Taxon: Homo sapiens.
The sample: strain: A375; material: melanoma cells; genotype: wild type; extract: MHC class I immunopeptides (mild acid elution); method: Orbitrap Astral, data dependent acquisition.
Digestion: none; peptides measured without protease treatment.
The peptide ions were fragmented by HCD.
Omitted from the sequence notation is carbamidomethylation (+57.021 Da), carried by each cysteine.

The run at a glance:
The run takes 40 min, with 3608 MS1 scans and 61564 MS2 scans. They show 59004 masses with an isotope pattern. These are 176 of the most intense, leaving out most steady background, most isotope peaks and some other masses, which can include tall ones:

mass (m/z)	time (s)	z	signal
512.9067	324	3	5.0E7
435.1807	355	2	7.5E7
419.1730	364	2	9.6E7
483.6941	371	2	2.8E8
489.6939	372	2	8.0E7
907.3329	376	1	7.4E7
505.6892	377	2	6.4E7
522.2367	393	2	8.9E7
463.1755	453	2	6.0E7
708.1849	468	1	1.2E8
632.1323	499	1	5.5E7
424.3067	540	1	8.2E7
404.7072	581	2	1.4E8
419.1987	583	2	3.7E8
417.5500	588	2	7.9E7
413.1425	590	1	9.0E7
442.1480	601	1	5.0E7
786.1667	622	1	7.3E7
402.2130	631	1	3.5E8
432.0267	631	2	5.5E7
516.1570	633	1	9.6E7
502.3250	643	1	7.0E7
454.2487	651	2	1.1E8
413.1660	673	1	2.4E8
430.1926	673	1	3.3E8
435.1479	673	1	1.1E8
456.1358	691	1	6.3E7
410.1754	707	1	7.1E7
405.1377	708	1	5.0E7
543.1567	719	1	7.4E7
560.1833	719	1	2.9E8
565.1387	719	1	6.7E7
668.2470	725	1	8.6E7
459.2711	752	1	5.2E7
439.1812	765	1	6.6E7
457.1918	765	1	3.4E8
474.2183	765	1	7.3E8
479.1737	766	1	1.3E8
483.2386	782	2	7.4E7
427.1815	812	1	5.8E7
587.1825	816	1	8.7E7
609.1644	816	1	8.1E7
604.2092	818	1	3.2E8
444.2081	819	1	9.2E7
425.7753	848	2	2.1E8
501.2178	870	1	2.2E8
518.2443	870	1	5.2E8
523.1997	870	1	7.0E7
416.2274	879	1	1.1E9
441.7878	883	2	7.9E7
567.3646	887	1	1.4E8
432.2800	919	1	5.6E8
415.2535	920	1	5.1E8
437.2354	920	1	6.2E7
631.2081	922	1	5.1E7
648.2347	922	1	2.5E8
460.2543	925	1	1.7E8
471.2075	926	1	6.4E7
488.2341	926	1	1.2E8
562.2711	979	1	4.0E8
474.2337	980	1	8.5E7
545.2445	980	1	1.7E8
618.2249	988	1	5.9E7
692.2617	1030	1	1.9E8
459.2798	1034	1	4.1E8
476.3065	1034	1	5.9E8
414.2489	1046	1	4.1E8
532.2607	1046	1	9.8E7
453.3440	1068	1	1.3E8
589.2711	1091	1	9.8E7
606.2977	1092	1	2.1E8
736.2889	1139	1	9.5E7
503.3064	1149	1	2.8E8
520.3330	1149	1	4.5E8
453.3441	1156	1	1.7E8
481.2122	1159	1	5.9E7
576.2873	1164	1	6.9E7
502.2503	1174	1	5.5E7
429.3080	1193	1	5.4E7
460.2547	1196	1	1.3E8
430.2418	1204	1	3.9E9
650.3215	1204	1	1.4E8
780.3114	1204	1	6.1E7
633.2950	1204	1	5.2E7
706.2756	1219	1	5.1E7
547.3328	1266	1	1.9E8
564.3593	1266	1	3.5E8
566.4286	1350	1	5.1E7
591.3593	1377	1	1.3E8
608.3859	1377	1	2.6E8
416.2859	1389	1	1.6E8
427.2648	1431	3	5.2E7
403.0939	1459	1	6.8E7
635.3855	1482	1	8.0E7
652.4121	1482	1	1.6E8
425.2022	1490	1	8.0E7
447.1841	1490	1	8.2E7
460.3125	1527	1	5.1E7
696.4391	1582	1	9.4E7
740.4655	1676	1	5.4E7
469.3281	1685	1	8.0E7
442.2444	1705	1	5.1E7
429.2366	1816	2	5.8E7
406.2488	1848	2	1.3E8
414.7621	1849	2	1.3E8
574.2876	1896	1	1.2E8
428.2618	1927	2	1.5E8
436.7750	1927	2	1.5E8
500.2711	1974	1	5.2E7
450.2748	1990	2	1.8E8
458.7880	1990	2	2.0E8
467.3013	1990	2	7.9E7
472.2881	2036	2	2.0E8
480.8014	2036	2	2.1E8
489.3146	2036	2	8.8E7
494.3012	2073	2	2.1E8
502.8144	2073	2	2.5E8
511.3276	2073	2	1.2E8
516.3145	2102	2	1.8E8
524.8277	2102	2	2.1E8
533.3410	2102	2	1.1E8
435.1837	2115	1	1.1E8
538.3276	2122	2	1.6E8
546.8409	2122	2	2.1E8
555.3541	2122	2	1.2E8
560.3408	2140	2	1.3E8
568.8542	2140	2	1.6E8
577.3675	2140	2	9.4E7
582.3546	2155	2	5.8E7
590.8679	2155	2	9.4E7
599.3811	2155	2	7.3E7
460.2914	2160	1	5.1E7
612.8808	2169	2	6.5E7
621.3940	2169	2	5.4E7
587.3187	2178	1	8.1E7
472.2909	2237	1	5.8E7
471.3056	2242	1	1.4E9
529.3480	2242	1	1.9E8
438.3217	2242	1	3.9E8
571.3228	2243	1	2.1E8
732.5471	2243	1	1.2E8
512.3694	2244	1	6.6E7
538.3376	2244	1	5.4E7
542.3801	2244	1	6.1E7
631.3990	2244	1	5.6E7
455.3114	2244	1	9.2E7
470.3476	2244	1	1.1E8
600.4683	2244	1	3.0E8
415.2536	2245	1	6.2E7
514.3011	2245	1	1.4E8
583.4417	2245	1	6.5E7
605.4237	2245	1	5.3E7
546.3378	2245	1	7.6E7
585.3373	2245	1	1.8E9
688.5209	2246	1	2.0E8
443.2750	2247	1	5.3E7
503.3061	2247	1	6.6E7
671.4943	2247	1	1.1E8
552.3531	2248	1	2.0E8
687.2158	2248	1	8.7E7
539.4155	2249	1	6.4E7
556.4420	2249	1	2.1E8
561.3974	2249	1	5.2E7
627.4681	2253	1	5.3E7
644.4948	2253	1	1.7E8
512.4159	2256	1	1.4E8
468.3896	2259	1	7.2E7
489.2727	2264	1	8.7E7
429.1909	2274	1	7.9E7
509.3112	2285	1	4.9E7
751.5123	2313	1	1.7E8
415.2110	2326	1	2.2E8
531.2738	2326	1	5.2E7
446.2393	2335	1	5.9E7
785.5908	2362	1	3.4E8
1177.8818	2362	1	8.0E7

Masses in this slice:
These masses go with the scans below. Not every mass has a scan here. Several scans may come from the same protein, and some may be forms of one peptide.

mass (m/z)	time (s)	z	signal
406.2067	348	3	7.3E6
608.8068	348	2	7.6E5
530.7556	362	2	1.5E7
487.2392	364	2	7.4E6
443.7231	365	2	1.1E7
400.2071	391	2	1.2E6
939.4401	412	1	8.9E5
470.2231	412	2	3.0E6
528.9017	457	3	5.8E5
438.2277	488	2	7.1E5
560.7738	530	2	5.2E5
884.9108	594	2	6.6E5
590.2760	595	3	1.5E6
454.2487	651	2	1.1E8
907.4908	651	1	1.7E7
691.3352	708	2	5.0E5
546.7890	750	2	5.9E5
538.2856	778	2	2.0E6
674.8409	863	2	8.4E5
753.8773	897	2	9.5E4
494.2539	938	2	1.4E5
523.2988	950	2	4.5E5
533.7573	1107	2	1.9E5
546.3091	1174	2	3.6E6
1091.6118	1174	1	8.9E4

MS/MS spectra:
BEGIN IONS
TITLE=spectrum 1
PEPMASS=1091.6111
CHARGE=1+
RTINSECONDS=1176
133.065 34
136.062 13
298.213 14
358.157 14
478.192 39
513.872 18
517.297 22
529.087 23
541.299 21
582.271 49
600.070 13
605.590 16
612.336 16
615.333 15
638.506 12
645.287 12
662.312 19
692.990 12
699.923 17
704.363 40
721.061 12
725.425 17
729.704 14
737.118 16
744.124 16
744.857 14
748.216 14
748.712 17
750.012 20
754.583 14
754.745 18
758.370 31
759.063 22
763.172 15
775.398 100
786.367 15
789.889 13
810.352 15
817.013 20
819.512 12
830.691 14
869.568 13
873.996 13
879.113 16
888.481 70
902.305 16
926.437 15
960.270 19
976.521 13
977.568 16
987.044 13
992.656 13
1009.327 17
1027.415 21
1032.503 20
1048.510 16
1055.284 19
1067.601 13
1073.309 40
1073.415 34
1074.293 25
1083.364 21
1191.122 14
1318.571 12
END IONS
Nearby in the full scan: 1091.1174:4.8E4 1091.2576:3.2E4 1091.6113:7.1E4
Sequence: ALIYNEALKG
Estimated probability: 99%
Source protein: Protein S100-A6 (S100A6, P06703)
Labelled peaks:
y5 517.297
b3 298.213
b6 704.363
b7 775.398
b8 888.481
b7-NH3 758.370
internal-YNEA 478.192

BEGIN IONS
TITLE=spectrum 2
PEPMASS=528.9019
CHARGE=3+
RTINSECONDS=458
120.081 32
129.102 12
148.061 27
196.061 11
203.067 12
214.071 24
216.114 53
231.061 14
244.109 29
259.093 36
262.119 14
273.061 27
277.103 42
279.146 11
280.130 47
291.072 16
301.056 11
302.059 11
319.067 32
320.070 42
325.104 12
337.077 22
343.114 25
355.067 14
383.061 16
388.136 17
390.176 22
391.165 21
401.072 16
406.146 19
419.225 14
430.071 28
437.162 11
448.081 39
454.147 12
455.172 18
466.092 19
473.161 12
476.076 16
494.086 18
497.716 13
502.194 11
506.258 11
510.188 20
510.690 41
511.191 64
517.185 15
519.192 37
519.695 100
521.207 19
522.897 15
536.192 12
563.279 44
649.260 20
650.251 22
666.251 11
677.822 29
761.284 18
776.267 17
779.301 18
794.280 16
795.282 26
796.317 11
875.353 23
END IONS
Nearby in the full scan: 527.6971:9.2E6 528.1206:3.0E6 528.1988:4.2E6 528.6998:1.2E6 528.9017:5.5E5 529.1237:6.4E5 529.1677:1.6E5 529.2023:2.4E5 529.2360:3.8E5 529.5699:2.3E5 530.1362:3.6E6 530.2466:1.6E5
Sequence: DDTERGSGGFGSTGKN
Estimated probability: 90%
Source protein: Deoxyuridine 5'-triphosphate nucleotidohydrolase, mitochondrial (DUT, P33316)
Labelled peaks:
y4 419.225
y5 506.258
y6 563.279
y14²⁺ 677.822
b2 231.061
b9 875.353
a2 203.067
precursor-H2O³⁺ 522.897
immonium F 120.081

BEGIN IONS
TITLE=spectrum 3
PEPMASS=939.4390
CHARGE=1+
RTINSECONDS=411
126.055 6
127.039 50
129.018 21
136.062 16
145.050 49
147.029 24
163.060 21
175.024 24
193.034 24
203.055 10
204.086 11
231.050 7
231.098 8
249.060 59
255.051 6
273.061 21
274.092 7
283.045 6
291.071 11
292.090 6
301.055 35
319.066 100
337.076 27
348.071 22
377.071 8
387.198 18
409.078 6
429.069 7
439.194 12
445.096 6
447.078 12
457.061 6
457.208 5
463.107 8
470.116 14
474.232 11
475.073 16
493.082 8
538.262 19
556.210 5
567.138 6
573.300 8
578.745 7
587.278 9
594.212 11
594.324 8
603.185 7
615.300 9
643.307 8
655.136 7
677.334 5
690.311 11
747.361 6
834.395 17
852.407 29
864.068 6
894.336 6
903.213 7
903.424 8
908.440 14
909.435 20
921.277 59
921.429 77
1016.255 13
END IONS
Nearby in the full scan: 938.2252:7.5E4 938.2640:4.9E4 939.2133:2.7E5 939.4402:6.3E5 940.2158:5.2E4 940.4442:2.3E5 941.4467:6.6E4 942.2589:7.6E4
Sequence: [Acetyl]-STRSVSSSS
Estimated probability: 90%
Source protein: Vimentin (VIM, P08670)
Labelled peaks:
b2 231.098
b3 387.198
b4 474.232
b5 573.300
b7 747.361
b8 834.395
b4-NH3 457.208
b6-NH3 643.307
precursor-H2O 921.429

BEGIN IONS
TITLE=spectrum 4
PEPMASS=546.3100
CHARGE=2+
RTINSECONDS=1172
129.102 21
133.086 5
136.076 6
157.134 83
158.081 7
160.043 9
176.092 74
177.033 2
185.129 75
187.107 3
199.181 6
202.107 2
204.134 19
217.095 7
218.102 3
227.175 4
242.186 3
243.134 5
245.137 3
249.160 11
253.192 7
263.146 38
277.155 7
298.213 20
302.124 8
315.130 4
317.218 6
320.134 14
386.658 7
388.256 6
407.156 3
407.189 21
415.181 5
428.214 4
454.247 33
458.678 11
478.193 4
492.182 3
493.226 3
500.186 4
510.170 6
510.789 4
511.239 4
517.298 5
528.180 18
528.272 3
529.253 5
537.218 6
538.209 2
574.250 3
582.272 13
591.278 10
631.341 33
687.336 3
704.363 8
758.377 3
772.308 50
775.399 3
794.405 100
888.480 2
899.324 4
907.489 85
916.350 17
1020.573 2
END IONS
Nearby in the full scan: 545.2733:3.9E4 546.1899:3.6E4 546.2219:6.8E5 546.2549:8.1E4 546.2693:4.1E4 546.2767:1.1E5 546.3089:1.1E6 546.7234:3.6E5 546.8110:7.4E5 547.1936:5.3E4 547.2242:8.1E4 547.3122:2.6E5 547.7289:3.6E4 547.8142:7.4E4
Same neutral mass as scan 1, in a different charge state and at about the same time. Shared peaks include that scan's b3, b6, b7, b8 and y5.
Sequence: ALIYNEALKG
Estimated probability: 99%
Source protein: Protein S100-A6 (S100A6, P06703)
Labelled peaks:
y2 204.134
y3 317.218
y4 388.256
y5 517.298
y6 631.341
y7 794.405
y8 907.489
y8²⁺ 454.247
y9 1020.573
y9²⁺ 510.789
b2 185.129
b3 298.213
b6 704.363
b7 775.399
b8 888.480
y2-NH3 187.107
b6-NH3 687.336
b7-NH3 758.377
a2 157.134
internal-LI-CO 199.181
internal-LI 227.175
internal-LK 242.186
internal-IY-CO 249.160
internal-IY 277.155
internal-NEA 315.130
internal-YNE 407.156
internal-NEAL 428.214
internal-YNEA 478.193
immonium Y 136.076

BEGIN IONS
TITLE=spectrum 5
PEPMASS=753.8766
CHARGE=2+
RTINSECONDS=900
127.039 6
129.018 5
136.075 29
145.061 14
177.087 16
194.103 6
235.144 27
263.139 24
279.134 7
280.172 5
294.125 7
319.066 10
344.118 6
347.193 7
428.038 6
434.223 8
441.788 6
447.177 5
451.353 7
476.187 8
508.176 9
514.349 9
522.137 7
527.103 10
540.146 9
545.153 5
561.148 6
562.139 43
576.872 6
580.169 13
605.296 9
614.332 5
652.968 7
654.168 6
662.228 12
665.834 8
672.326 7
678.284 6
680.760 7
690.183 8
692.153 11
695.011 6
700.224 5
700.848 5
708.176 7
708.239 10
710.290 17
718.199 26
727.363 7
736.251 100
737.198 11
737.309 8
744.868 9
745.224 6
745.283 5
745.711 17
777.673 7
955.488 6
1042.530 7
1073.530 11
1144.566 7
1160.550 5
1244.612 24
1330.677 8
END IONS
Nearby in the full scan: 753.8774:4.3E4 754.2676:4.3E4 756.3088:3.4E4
Sequence: YVTTSTRTYSLGSA
Estimated probability: 90%
Source protein: Vimentin (VIM, P08670)
Labelled peaks:
y2 177.087
y4 347.193
y5 434.223
y9 955.488
y10 1042.530
y12 1244.612
b2 263.139
b9 1073.530
b10 1160.550
b12 1330.677
b12²⁺ 665.834
b13-NH3²⁺ 700.848
a2 235.144
precursor-H2O²⁺ 744.868
immonium Y 136.075

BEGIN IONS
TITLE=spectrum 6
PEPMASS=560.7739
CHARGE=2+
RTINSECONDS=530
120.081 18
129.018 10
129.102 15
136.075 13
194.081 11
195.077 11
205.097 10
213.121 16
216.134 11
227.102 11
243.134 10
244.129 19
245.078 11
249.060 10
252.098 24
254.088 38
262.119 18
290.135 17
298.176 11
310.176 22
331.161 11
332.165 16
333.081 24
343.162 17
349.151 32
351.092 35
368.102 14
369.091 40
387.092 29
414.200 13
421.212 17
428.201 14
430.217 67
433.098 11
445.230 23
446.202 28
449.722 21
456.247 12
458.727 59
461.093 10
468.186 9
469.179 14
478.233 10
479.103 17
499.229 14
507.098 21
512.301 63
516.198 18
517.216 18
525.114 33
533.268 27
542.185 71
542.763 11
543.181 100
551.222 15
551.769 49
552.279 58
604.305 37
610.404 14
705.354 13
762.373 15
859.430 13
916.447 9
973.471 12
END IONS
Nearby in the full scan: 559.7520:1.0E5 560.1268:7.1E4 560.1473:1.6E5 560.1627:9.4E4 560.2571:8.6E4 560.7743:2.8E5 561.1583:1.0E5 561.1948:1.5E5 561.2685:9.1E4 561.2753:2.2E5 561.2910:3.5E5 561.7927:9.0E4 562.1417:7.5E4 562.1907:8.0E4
Sequence: FGGPGTASRPSS
Estimated probability: 99%
Source protein: Vimentin (VIM, P08670)
Labelled peaks:
y3 290.135
y5 533.268
y6 604.305
y7 705.354
y8 762.373
y9 859.430
y9²⁺ 430.217
y10 916.447
y10²⁺ 458.727
y11 973.471
b2 205.097
b3 262.119
y9-H2O²⁺ 421.212
y10-H2O²⁺ 449.722
y11-H2O²⁺ 478.233
b6-H2O 499.229
precursor-H2O²⁺ 551.769
internal-PGTAS 414.200
immonium F 120.081

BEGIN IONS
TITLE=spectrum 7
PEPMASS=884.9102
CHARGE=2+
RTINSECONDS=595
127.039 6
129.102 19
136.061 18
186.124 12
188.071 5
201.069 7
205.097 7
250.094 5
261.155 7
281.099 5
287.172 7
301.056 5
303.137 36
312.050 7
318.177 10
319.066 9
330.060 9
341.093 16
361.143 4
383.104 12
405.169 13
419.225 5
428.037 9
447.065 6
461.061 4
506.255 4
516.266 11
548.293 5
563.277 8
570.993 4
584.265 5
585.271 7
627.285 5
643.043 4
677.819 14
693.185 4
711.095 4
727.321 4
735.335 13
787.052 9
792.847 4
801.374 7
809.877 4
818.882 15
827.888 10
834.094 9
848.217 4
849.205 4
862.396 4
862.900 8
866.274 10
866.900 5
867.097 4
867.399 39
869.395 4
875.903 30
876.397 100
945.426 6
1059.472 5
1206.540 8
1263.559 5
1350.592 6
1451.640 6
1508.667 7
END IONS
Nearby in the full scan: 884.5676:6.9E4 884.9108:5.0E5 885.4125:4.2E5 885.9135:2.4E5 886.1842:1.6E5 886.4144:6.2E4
Compared with scan 2, this peptide measures about 184.12 Da heavier. The peaks in common include that scan's y4, y5, y6 and y14²⁺. Shifted by that mass: scan 2's b9 to 1059.472 (b11 here).
Sequence: ALDDTERGSGGFGSTGKN
Estimated probability: 99%
Source protein: Deoxyuridine 5'-triphosphate nucleotidohydrolase, mitochondrial (DUT, P33316)
Labelled peaks:
y2 261.155
y3 318.177
y4 419.225
y5 506.255
y6 563.277
y14²⁺ 677.819
y15²⁺ 735.335
y16²⁺ 792.847
b7 801.374
b9 945.426
b11 1059.472
b12 1206.540
b13 1263.559
b14 1350.592
b15 1451.640
b16 1508.667
b17²⁺ 818.882
b17-H2O²⁺ 809.877
precursor-H2O²⁺ 875.903
precursor-NH3²⁺ 876.397
internal-GK 186.124
internal-GF 205.097
internal-TGK 287.172

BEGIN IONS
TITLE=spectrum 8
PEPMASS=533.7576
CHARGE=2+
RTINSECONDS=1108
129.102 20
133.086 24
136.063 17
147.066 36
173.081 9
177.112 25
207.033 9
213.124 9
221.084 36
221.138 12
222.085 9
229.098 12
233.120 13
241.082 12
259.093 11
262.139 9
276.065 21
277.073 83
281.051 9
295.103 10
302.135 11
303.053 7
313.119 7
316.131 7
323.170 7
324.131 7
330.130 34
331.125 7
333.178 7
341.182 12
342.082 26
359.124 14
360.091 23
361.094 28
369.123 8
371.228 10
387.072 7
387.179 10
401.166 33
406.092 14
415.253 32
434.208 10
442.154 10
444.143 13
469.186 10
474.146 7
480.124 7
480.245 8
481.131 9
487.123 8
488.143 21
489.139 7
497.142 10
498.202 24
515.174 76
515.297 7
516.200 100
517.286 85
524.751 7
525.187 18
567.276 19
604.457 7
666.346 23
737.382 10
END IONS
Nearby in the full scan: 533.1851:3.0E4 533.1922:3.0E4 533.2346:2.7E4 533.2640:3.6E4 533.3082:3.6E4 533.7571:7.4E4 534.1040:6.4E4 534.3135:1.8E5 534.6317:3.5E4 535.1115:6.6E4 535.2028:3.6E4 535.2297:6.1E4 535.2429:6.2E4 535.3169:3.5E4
Sequence: [Acetyl]-TDAAVSFAKD
Estimated probability: 99%
Source protein: ADP/ATP translocase 2 (SLC25A5, P05141)
Labelled peaks:
y2 262.139
y3 333.178
y4 480.245
y5 567.276
y6 666.346
y7 737.382
b2 259.093
b3 330.130
b4 401.166
b2-H2O 241.082
a3 302.135
precursor-H2O²⁺ 524.751

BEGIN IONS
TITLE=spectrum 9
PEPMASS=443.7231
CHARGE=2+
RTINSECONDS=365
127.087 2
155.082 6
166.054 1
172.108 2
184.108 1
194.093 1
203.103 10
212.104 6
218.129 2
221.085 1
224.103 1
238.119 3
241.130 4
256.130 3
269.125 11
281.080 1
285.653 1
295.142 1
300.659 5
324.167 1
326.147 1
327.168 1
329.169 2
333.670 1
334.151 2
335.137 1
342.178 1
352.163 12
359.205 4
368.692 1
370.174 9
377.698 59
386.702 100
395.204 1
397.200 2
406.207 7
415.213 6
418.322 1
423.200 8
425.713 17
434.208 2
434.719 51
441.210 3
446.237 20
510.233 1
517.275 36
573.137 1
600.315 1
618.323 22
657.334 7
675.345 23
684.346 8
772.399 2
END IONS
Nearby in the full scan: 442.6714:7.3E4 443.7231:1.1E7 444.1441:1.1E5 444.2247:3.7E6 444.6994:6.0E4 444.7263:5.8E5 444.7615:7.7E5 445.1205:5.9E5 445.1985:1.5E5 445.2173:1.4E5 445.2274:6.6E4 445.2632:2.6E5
Sequence: GGPGTASRPS
Estimated probability: 99%
Source protein: Vimentin (VIM, P08670)
Labelled peaks:
y2 203.103
y3 359.205
y4 446.237
y5 517.275
y6 618.323
y7 675.345
y8 772.399
y8²⁺ 386.702
y9²⁺ 415.213
b3 212.104
b4 269.125
b5 370.174
b6 441.210
b8 684.346
y3-NH3 342.178
y6-H2O 600.315
y6-H2O²⁺ 300.659
y7-H2O 657.334
y7-H2O²⁺ 329.169
y8-H2O²⁺ 377.698
y9-H2O²⁺ 406.207
b3-H2O 194.093
b5-H2O 352.163
b6-H2O 423.200
b7-H2O 510.233
b8-H2O²⁺ 333.670
a3 184.108
a4 241.130
precursor-H2O²⁺ 434.719
internal-GP-CO 127.087
internal-GP 155.082
internal-PGT-H2O 238.119
internal-PGT 256.130
internal-PGTA 327.168

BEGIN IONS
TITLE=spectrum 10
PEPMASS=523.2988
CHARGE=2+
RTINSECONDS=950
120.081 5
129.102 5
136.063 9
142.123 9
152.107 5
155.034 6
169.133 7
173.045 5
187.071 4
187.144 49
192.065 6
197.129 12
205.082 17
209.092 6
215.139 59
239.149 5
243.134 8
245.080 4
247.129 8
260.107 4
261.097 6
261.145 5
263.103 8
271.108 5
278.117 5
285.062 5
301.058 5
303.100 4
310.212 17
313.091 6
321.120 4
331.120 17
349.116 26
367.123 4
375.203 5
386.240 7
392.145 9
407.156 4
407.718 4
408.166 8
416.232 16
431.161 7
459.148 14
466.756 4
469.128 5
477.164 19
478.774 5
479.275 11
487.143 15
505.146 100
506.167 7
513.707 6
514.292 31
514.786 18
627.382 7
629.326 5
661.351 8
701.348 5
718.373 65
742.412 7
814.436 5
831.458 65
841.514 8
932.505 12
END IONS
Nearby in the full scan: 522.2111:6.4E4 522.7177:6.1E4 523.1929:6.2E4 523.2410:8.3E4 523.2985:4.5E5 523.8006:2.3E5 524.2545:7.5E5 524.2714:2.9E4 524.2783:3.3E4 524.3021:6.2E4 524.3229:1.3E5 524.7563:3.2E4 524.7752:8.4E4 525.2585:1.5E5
Sequence: LTIGSKLQDA
Estimated probability: 99%
Source protein: Protein S100-A6 (S100A6, P06703)
Labelled peaks:
y2 205.082
y6 661.351
y7 718.373
y8 831.458
y8²⁺ 416.232
y9 932.505
y9²⁺ 466.756
b2 215.139
b8 841.514
b9²⁺ 478.774
y2-H2O 187.071
y7-NH3 701.348
y8-NH3 814.436
y8-NH3²⁺ 407.718
b2-H2O 197.129
b3-H2O 310.212
a2 187.144
precursor-H2O²⁺ 514.292
precursor-NH3²⁺ 514.786
internal-IGSK 386.240

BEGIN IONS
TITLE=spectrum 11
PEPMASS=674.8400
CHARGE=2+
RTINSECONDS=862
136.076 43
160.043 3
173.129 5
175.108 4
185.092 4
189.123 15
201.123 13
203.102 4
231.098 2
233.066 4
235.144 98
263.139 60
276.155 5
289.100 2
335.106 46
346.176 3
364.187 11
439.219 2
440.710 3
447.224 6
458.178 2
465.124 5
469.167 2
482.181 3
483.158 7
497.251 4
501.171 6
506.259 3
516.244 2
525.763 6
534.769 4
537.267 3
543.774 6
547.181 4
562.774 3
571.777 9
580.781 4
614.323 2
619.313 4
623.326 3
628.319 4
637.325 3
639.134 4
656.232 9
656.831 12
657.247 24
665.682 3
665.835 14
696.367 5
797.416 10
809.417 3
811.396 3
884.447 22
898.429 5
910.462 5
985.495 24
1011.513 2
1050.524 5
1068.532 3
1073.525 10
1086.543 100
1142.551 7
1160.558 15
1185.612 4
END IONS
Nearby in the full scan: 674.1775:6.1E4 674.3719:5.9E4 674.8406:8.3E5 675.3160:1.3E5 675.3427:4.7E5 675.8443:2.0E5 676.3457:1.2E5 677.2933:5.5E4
Relative to scan 5, the neutral mass is about 158.07 Da lighter. Recurring here: that scan's b2, b9 and b10. Moved by the same mass: scan 5's y4 to 189.123 (y2 here), y5 to 276.155 (y3 here), y9 to 797.416 (y7 here), y10 to 884.447 (y8 here), y12 to 1086.543 (y10 here).
Sequence: YVTTSTRTYSLG
Estimated probability: 99%
Source protein: Vimentin (VIM, P08670)
Labelled peaks:
y2 189.123
y3 276.155
y4 439.219
y6 696.367
y7 797.416
y8 884.447
y9 985.495
y10 1086.543
y10²⁺ 543.774
y11 1185.612
b2 263.139
b3 364.187
b7 809.417
b8 910.462
b9 1073.525
b9²⁺ 537.267
b10 1160.558
b10²⁺ 580.781
b11²⁺ 637.325
y10-H2O 1068.532
y10-H2O²⁺ 534.769
b3-H2O 346.176
b4-H2O 447.224
b10-H2O 1142.551
b10-H2O²⁺ 571.777
b11-H2O²⁺ 628.319
a2 235.144
precursor-H2O²⁺ 665.835
internal-VT-CO 173.129
internal-TT-CO 175.108
internal-TT-H2O 185.092
internal-VT 201.123
internal-TT 203.102
immonium Y 136.076

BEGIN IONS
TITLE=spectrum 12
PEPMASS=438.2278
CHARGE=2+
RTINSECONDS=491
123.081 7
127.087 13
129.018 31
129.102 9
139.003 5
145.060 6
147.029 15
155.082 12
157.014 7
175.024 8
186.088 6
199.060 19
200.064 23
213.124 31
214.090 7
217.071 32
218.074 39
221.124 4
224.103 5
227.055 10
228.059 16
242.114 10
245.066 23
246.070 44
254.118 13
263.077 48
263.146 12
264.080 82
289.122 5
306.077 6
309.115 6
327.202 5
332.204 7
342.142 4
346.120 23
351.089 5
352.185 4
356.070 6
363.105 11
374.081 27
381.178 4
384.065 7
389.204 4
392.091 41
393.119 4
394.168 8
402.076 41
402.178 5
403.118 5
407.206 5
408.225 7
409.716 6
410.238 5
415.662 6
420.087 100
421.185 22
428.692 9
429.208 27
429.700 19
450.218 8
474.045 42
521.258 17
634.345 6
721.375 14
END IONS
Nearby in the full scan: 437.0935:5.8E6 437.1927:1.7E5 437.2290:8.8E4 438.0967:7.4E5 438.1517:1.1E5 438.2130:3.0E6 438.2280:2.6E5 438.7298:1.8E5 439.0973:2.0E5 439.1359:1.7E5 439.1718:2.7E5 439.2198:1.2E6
Sequence: GPSLATDKS
Estimated probability: 90%
Source protein: Thioredoxin-related transmembrane protein 1 (TMX1, Q9H3N1)
Labelled peaks:
y4 450.218
y5 521.258
y6 634.345
y7 721.375
y8²⁺ 409.716
b2 155.082
b3 242.114
y7-H2O²⁺ 352.185
b3-H2O 224.103
b5-H2O 408.225
a2 127.087

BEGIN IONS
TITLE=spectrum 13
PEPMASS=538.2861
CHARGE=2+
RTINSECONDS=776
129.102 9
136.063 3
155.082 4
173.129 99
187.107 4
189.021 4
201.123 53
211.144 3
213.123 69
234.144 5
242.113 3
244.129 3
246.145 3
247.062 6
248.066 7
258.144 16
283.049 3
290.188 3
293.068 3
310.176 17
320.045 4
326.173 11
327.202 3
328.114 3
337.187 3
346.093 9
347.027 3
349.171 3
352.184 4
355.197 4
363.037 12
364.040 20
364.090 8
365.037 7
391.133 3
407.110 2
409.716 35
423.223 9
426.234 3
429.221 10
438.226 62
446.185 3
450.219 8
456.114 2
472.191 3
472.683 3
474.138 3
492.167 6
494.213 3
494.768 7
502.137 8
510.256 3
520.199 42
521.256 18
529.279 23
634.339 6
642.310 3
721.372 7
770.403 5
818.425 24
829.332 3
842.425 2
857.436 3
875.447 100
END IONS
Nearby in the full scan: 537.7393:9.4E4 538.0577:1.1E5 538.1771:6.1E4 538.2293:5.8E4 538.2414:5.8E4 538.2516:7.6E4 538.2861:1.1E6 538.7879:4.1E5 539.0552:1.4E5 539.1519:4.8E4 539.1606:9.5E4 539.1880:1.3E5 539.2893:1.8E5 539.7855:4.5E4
Against scan 12, the neutral mass is about 200.12 Da heavier. Shared peaks include that scan's y4, y5, y6, y7 and y8²⁺. Shifted by that mass: scan 12's b2 to 355.197 (b4 here).
Sequence: SLGPSLATDKS
Estimated probability: 99%
Source protein: Thioredoxin-related transmembrane protein 1 (TMX1, Q9H3N1)
Labelled peaks:
y2 234.144
y3 349.171
y4 450.219
y5 521.256
y6 634.339
y7 721.372
y8 818.425
y8²⁺ 409.716
y9 875.447
y9²⁺ 438.226
y10²⁺ 494.768
b2 201.123
b3 258.144
b4 355.197
b9 842.425
y7-H2O²⁺ 352.184
y9-H2O 857.436
y9-H2O²⁺ 429.221
b4-H2O 337.187
a2 173.129
a4 327.202
precursor-H2O²⁺ 529.279
internal-GP 155.082
internal-GPS 242.113
internal-DK 244.129

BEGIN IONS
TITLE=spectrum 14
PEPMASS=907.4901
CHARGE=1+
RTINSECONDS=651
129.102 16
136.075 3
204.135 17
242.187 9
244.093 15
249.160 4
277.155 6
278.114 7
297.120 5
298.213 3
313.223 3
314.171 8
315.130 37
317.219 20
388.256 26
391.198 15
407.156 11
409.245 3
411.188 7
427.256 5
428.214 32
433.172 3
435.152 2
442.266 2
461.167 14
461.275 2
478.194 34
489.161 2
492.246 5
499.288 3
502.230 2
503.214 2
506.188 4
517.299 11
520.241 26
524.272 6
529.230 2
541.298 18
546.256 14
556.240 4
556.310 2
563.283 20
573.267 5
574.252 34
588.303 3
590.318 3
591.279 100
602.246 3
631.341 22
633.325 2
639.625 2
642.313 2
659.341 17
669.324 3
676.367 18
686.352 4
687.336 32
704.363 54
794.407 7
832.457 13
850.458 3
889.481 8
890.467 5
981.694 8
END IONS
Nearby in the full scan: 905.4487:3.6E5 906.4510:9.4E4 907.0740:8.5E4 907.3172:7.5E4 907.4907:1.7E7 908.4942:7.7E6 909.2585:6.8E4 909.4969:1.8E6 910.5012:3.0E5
Relative to scan 1, this peptide measures about 184.12 Da lighter. Shared peaks include that scan's y5. Shifted by that mass: that scan's b6 to 520.241 (b4 here), b7 to 591.279 (b5 here), b8 to 704.363 (b6 here).
Sequence: IYNEALKG
Estimated probability: 99%
Source protein: Protein S100-A6 (S100A6, P06703)
Labelled peaks:
y2 204.135
y3 317.219
y4 388.256
y5 517.299
y6 631.341
y7 794.407
b2 277.155
b3 391.198
b4 520.241
b5 591.279
b6 704.363
b7 832.457
y5-H2O 499.288
b4-H2O 502.230
b4-NH3 503.214
b5-H2O 573.267
b5-NH3 574.252
b6-H2O 686.352
b6-NH3 687.336
a2 249.160
a4 492.246
a5 563.283
a6 676.367
precursor-H2O 889.481
precursor-NH3 890.467
internal-LK 242.187
internal-NE 244.093
internal-YN 278.114
internal-NEA-H2O 297.120
internal-ALK 313.223
internal-EAL 314.171
internal-NEA 315.130
internal-YNE 407.156
internal-NEAL 428.214
internal-EALK 442.266
internal-YNEA 478.194
immonium Y 136.075

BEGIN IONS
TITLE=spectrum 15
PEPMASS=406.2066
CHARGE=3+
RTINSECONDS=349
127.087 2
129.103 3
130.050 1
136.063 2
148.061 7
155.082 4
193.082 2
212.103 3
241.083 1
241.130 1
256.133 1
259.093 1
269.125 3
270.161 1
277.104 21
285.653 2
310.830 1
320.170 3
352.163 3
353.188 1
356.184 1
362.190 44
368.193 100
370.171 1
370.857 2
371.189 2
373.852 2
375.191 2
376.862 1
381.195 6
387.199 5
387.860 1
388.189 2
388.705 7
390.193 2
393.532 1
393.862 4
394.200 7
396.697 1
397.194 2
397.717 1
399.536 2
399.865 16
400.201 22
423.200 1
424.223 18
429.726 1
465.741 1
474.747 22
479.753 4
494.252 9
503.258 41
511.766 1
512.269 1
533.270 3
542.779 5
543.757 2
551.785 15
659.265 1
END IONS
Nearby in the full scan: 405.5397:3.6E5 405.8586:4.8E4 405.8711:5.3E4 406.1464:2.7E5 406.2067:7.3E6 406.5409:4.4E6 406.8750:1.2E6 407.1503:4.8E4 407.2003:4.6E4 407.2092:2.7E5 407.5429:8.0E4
Relative to scan 9, this peptide measures about 330.17 Da heavier. The peaks in common include scan 9's b3, b4 and b5. Shifted by that mass, divided by the ion's charge: scan 9's y2 to 533.270 (y5 here), y8²⁺ to 551.785 (y11²⁺ here).
Sequence: GGPGTASRPSSSR
Estimated probability: 98%
Source protein: Vimentin (VIM, P08670)
Labelled peaks:
y5 533.270
y7²⁺ 388.705
y8²⁺ 424.223
y9²⁺ 474.747
y10²⁺ 503.258
y11²⁺ 551.785
y11³⁺ 368.193
y12³⁺ 387.199
b3 212.103
b4 269.125
b5 370.171
y9-H2O²⁺ 465.741
y10-H2O²⁺ 494.252
y11-H2O²⁺ 542.779
b5-H2O 352.163
b6-H2O 423.200
a4 241.130
precursor-H2O³⁺ 400.201

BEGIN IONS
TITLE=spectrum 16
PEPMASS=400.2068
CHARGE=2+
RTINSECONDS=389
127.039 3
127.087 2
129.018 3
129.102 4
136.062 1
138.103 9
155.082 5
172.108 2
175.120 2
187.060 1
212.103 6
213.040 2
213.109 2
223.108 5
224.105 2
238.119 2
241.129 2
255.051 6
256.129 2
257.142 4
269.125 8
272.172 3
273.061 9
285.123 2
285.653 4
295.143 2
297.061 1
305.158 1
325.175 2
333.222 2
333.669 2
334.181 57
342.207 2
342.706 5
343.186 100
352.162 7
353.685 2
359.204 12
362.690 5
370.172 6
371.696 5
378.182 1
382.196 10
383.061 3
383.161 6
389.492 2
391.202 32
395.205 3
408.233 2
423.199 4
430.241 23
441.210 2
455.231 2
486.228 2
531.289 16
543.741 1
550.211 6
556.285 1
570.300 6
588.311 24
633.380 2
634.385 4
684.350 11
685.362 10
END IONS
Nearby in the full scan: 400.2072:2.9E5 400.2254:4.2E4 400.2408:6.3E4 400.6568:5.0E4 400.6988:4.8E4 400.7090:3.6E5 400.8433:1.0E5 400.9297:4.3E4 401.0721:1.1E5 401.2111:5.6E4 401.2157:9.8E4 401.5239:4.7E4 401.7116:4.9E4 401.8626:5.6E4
Against scan 9, the neutral mass is about 87.03 Da lighter. The peaks in common include scan 9's b3, b4, b5, b6 and b8. Moved by the same mass: scan 9's y3 to 272.172 (y2 here), y4 to 359.204 (y3 here), y5 to 430.241 (y4 here), y6 to 531.289 (y5 here), y7 to 588.311 (y6 here).
Sequence: GGPGTASRP
Estimated probability: 99%
Source protein: Vimentin (VIM, P08670)
Labelled peaks:
y2 272.172
y3 359.204
y4 430.241
y5 531.289
y6 588.311
y7 685.362
y7²⁺ 343.186
y8²⁺ 371.696
b3 212.103
b4 269.125
b5 370.172
b6 441.210
b8 684.350
y5-H2O²⁺ 257.142
y6-H2O 570.300
y6-H2O²⁺ 285.653
y7-H2O²⁺ 334.181
y8-H2O²⁺ 362.690
b5-H2O 352.162
b6-H2O 423.199
b8-H2O²⁺ 333.669
a4 241.129
precursor-H2O²⁺ 391.202
internal-GP-CO 127.087
internal-GP 155.082
internal-PGT-H2O 238.119
internal-PGT 256.129

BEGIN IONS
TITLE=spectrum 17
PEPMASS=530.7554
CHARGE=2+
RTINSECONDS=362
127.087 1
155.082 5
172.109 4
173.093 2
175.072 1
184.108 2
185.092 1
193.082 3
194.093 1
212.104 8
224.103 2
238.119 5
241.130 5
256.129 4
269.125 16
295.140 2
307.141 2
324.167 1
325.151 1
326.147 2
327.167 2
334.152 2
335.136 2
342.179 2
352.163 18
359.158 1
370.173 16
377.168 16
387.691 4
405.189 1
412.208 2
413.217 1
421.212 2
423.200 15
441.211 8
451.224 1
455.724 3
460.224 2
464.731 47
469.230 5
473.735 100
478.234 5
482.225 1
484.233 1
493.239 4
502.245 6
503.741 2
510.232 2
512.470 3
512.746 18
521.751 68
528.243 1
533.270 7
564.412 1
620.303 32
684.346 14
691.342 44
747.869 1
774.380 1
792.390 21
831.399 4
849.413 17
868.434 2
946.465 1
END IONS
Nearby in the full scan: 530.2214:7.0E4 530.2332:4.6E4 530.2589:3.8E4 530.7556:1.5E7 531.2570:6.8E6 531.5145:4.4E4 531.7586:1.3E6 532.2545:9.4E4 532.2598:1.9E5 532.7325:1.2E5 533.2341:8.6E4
Against scan 15, the neutral mass is about 156.10 Da lighter. The peaks in common include that scan's b3, b4 and b5. Moved by the same mass, divided by the ion's charge: scan 15's y5 to 377.168 (y4 here), y11²⁺ to 473.735 (y10²⁺ here).
Sequence: GGPGTASRPSSS
Estimated probability: 99%
Source protein: Vimentin (VIM, P08670)
Labelled peaks:
y2 193.082
y4 377.168
y5 533.270
y6 620.303
y7 691.342
y8 792.390
y9 849.413
y10 946.465
y10²⁺ 473.735
y11²⁺ 502.245
b3 212.104
b4 269.125
b5 370.173
b6 441.211
b7 528.243
b8 684.346
b10 868.434
b11²⁺ 478.234
y2-H2O 175.072
y4-H2O 359.158
y8-H2O 774.380
y8-H2O²⁺ 387.691
y9-H2O 831.399
y10-H2O²⁺ 464.731
y11-H2O²⁺ 493.239
b3-H2O 194.093
b5-H2O 352.163
b6-H2O 423.200
b7-H2O 510.232
b11-H2O²⁺ 469.230
a3 184.108
a4 241.130
a5 342.179
a6 413.217
precursor-H2O²⁺ 521.751
internal-GP-CO 127.087
internal-GP 155.082
internal-TA 173.093
internal-PS 185.092
internal-PGT-H2O 238.119
internal-PGT 256.129
internal-PGTA 327.167

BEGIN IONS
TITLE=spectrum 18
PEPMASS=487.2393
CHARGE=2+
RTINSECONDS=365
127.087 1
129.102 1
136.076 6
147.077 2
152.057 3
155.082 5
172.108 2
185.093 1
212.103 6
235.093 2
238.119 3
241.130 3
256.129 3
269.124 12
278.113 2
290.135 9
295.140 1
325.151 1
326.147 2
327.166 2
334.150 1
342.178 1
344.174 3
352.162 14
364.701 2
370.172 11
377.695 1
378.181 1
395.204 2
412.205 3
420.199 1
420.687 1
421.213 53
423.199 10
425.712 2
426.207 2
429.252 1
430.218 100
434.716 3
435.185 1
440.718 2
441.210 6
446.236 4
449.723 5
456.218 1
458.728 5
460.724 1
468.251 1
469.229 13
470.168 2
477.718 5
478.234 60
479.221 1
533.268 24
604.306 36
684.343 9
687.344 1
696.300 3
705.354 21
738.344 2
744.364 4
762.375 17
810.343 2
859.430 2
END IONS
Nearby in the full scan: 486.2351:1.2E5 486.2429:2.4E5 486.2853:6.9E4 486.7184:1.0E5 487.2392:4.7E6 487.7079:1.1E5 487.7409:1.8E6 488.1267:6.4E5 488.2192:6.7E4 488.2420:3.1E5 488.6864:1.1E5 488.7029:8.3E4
Compared with scan 17, this peptide measures about 87.03 Da lighter. Shared peaks include that scan's b3, b4, b5, b6 and b8. Shifted by that mass, divided by the ion's charge: scan 17's b11²⁺ to 434.716 (b10²⁺ here), y4 to 290.135 (y3 here), y5 to 446.236 (y4 here), y6 to 533.268 (y5 here), y7 to 604.306 (y6 here).
Sequence: GGPGTASRPSS
Estimated probability: 99%
Source protein: Vimentin (VIM, P08670)
Labelled peaks:
y3 290.135
y4 446.236
y5 533.268
y6 604.306
y7 705.354
y8 762.375
y9 859.430
y9²⁺ 430.218
y10²⁺ 458.728
b3 212.103
b4 269.124
b5 370.172
b6 441.210
b8 684.343
b10²⁺ 434.716
y7-H2O 687.344
y7-H2O²⁺ 344.174
y8-H2O 744.364
y9-H2O²⁺ 421.213
y10-H2O²⁺ 449.723
b5-H2O 352.162
b6-H2O 423.199
b10-H2O²⁺ 425.712
b10-NH3²⁺ 426.207
a4 241.130
a5 342.178
precursor-H2O²⁺ 478.234
internal-GP-CO 127.087
internal-GP 155.082
internal-PS 185.093
internal-PGT-H2O 238.119
internal-PGT 256.129
internal-PGTA 327.166

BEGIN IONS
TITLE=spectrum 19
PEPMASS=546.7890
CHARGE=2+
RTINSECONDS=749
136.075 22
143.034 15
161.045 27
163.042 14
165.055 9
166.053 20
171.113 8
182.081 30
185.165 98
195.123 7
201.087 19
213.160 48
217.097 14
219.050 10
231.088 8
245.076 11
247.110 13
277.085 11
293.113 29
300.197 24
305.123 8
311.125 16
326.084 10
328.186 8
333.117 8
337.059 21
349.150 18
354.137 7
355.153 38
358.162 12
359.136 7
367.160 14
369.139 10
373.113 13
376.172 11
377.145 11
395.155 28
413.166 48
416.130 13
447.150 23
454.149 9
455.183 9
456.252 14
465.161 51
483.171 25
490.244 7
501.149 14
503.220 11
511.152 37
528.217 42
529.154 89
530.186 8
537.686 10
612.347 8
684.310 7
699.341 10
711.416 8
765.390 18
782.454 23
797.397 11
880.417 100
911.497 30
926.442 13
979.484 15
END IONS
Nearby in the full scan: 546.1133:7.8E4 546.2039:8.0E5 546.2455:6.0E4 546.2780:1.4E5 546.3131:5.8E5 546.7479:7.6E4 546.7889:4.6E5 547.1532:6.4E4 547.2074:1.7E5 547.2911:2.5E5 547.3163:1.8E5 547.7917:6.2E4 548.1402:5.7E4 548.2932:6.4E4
Sequence: LVDQRVAEY
Estimated probability: 99%
Source protein: Pogo transposable element with KRAB domain (POGK, Q9P215)
Labelled peaks:
y1 182.081
y2 311.125
y6 765.390
y7 880.417
y8 979.484
y8²⁺ 490.244
b2 213.160
b3 328.186
b5 612.347
b6 711.416
b7 782.454
b8 911.497
y2-H2O 293.113
a2 185.165
immonium Y 136.075

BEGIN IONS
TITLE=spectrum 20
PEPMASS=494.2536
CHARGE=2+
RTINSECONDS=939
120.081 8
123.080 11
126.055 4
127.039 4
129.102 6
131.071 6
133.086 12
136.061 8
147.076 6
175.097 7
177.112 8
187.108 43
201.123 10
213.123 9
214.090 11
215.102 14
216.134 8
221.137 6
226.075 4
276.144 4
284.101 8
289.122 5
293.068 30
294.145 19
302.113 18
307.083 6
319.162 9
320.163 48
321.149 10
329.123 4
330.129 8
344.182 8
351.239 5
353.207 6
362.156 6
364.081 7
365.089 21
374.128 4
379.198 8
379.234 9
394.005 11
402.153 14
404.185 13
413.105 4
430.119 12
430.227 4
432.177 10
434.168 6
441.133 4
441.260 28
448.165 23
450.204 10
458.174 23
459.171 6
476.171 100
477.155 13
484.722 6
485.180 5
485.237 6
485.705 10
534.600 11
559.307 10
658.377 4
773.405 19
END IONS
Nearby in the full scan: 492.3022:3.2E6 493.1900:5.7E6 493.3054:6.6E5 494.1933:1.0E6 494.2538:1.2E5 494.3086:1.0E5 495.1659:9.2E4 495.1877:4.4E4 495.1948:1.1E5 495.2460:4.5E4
Sequence: DVDVSKPDL
Estimated probability: 90%
Source protein: Vimentin (VIM, P08670)
Labelled peaks:
y3 344.182
y5 559.307
y6 658.377
y7 773.405
b2 215.102
b3 330.129
a2 187.108

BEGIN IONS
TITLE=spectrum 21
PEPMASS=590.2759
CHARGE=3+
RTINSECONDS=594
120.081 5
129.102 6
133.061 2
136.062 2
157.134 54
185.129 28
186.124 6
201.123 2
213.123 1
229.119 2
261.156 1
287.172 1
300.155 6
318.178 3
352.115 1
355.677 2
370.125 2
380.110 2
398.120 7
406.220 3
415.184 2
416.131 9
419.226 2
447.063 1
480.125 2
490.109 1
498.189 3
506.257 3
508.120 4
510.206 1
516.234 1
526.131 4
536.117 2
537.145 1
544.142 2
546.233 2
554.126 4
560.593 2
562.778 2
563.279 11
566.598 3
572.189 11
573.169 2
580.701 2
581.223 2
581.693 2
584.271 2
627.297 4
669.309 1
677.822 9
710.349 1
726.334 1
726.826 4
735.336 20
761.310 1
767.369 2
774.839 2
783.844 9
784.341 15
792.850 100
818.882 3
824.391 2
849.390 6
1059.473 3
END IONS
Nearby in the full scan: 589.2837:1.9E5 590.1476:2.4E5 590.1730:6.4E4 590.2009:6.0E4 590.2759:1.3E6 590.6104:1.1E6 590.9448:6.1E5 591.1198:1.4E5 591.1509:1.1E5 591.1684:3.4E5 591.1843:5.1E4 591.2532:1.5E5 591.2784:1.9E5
The same neutral mass as scan 7, at another charge and at about the same time. Recurring here: scan 7's y2, y3, y4, y5, y6, y14²⁺, y15²⁺ and y16²⁺.
Sequence: ALDDTERGSGGFGSTGKN
Estimated probability: 99%
Source protein: Deoxyuridine 5'-triphosphate nucleotidohydrolase, mitochondrial (DUT, P33316)
Labelled peaks:
y1 133.061
y2 261.156
y3 318.178
y4 419.226
y5 506.257
y6 563.279
y7 710.349
y7²⁺ 355.677
y8 767.369
y9 824.391
y12²⁺ 562.778
y13²⁺ 627.297
y14²⁺ 677.822
y15²⁺ 735.336
y16²⁺ 792.850
y17²⁺ 849.390
y17³⁺ 566.598
b2 185.129
b3 300.155
b4 415.184
b5 516.234
b11 1059.473
b17²⁺ 818.882
y14-NH3²⁺ 669.309
y15-NH3²⁺ 726.826
y16-H2O²⁺ 783.844
b7-NH3 784.341
a2 157.134
precursor-H2O³⁺ 584.271
internal-GK 186.124
internal-LD-CO 201.123
internal-LD 229.119
internal-TGK 287.172
immonium F 120.081

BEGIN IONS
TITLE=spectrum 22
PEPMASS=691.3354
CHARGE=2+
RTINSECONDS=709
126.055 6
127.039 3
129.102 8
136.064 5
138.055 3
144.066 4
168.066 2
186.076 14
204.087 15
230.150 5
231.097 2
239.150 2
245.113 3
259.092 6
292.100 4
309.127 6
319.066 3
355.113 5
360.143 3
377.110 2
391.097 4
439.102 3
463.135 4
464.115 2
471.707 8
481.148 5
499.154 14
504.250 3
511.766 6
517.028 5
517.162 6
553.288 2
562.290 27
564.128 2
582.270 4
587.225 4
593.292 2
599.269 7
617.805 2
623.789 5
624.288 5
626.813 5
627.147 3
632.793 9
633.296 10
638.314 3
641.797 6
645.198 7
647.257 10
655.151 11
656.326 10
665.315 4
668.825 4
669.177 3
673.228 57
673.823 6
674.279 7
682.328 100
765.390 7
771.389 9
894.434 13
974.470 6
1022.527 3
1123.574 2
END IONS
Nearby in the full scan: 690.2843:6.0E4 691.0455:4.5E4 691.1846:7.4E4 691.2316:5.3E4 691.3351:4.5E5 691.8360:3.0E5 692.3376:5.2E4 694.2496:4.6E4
Sequence: EETKENERFTV
Estimated probability: 99%
Source protein: Complement C3 (C3, Q2UVX4, Bos taurus), a common contaminant
Labelled peaks:
y6 765.390
y7 894.434
y8 1022.527
y8²⁺ 511.766
y9 1123.574
y9²⁺ 562.290
y10²⁺ 626.813
b2 259.092
b3 360.143
b9²⁺ 582.270
b10²⁺ 632.793
y9-H2O²⁺ 553.288
y10-H2O²⁺ 617.805
b5-H2O 599.269
b10-H2O²⁺ 623.789
a2 231.097
precursor-H2O²⁺ 682.328
internal-TK 230.150
b10-H2O²⁺ isotope 624.288
b10²⁺ isotope 633.296

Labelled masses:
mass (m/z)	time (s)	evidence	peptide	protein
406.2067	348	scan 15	GGPGTASRPSSSR	VIM
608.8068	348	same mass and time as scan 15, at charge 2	GGPGTASRPSSSR	VIM
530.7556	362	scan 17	GGPGTASRPSSS	VIM
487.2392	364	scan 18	GGPGTASRPSS	VIM
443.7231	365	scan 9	GGPGTASRPS	VIM
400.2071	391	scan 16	GGPGTASRP	VIM
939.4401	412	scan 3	[Acetyl]-STRSVSSSS	VIM
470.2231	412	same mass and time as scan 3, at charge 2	[Acetyl]-STRSVSSSS	VIM
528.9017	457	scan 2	DDTERGSGGFGSTGKN	DUT
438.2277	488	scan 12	GPSLATDKS	TMX1
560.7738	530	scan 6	FGGPGTASRPSS	VIM
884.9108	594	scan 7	ALDDTERGSGGFGSTGKN	DUT
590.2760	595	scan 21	ALDDTERGSGGFGSTGKN	DUT
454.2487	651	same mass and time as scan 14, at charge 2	IYNEALKG	S100A6
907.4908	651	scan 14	IYNEALKG	S100A6
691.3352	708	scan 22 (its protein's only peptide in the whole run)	EETKENERFTV	C3 of Bos taurus, a contaminant (rests on one peptide)
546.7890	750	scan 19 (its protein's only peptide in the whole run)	LVDQRVAEY	POGK (rests on one peptide)
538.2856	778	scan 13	SLGPSLATDKS	TMX1
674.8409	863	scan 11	YVTTSTRTYSLG	VIM
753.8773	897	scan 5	YVTTSTRTYSLGSA	VIM
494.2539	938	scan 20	DVDVSKPDL	VIM
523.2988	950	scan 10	LTIGSKLQDA	S100A6
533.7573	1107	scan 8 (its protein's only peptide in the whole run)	[Acetyl]-TDAAVSFAKD	SLC25A5 (rests on one peptide)
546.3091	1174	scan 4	ALIYNEALKG	S100A6
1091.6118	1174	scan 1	ALIYNEALKG	S100A6

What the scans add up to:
- Scans 1, 4, 10 and 14: 3 peptides of Protein S100-A6 (S100A6, P06703). These scans cover residues 42-51 and 81-90 of its 90 residues.
- Scans 2, 7 and 21: 2 peptides of Deoxyuridine 5'-triphosphate nucleotidohydrolase, mitochondrial (DUT, P33316). These scans cover residues 235-252 of its 252 residues.
- Scans 3, 5, 6, 9, 11, 15, 16, 17, 18 and 20: 10 peptides of Vimentin (VIM, P08670). These scans cover residues 2-10, 15-28, 30-43 and 257-265 of its 466 residues.
- Scans 12 and 13: 2 peptides of Thioredoxin-related transmembrane protein 1 (TMX1, Q9H3N1). These scans cover residues 270-280 of its 280 residues.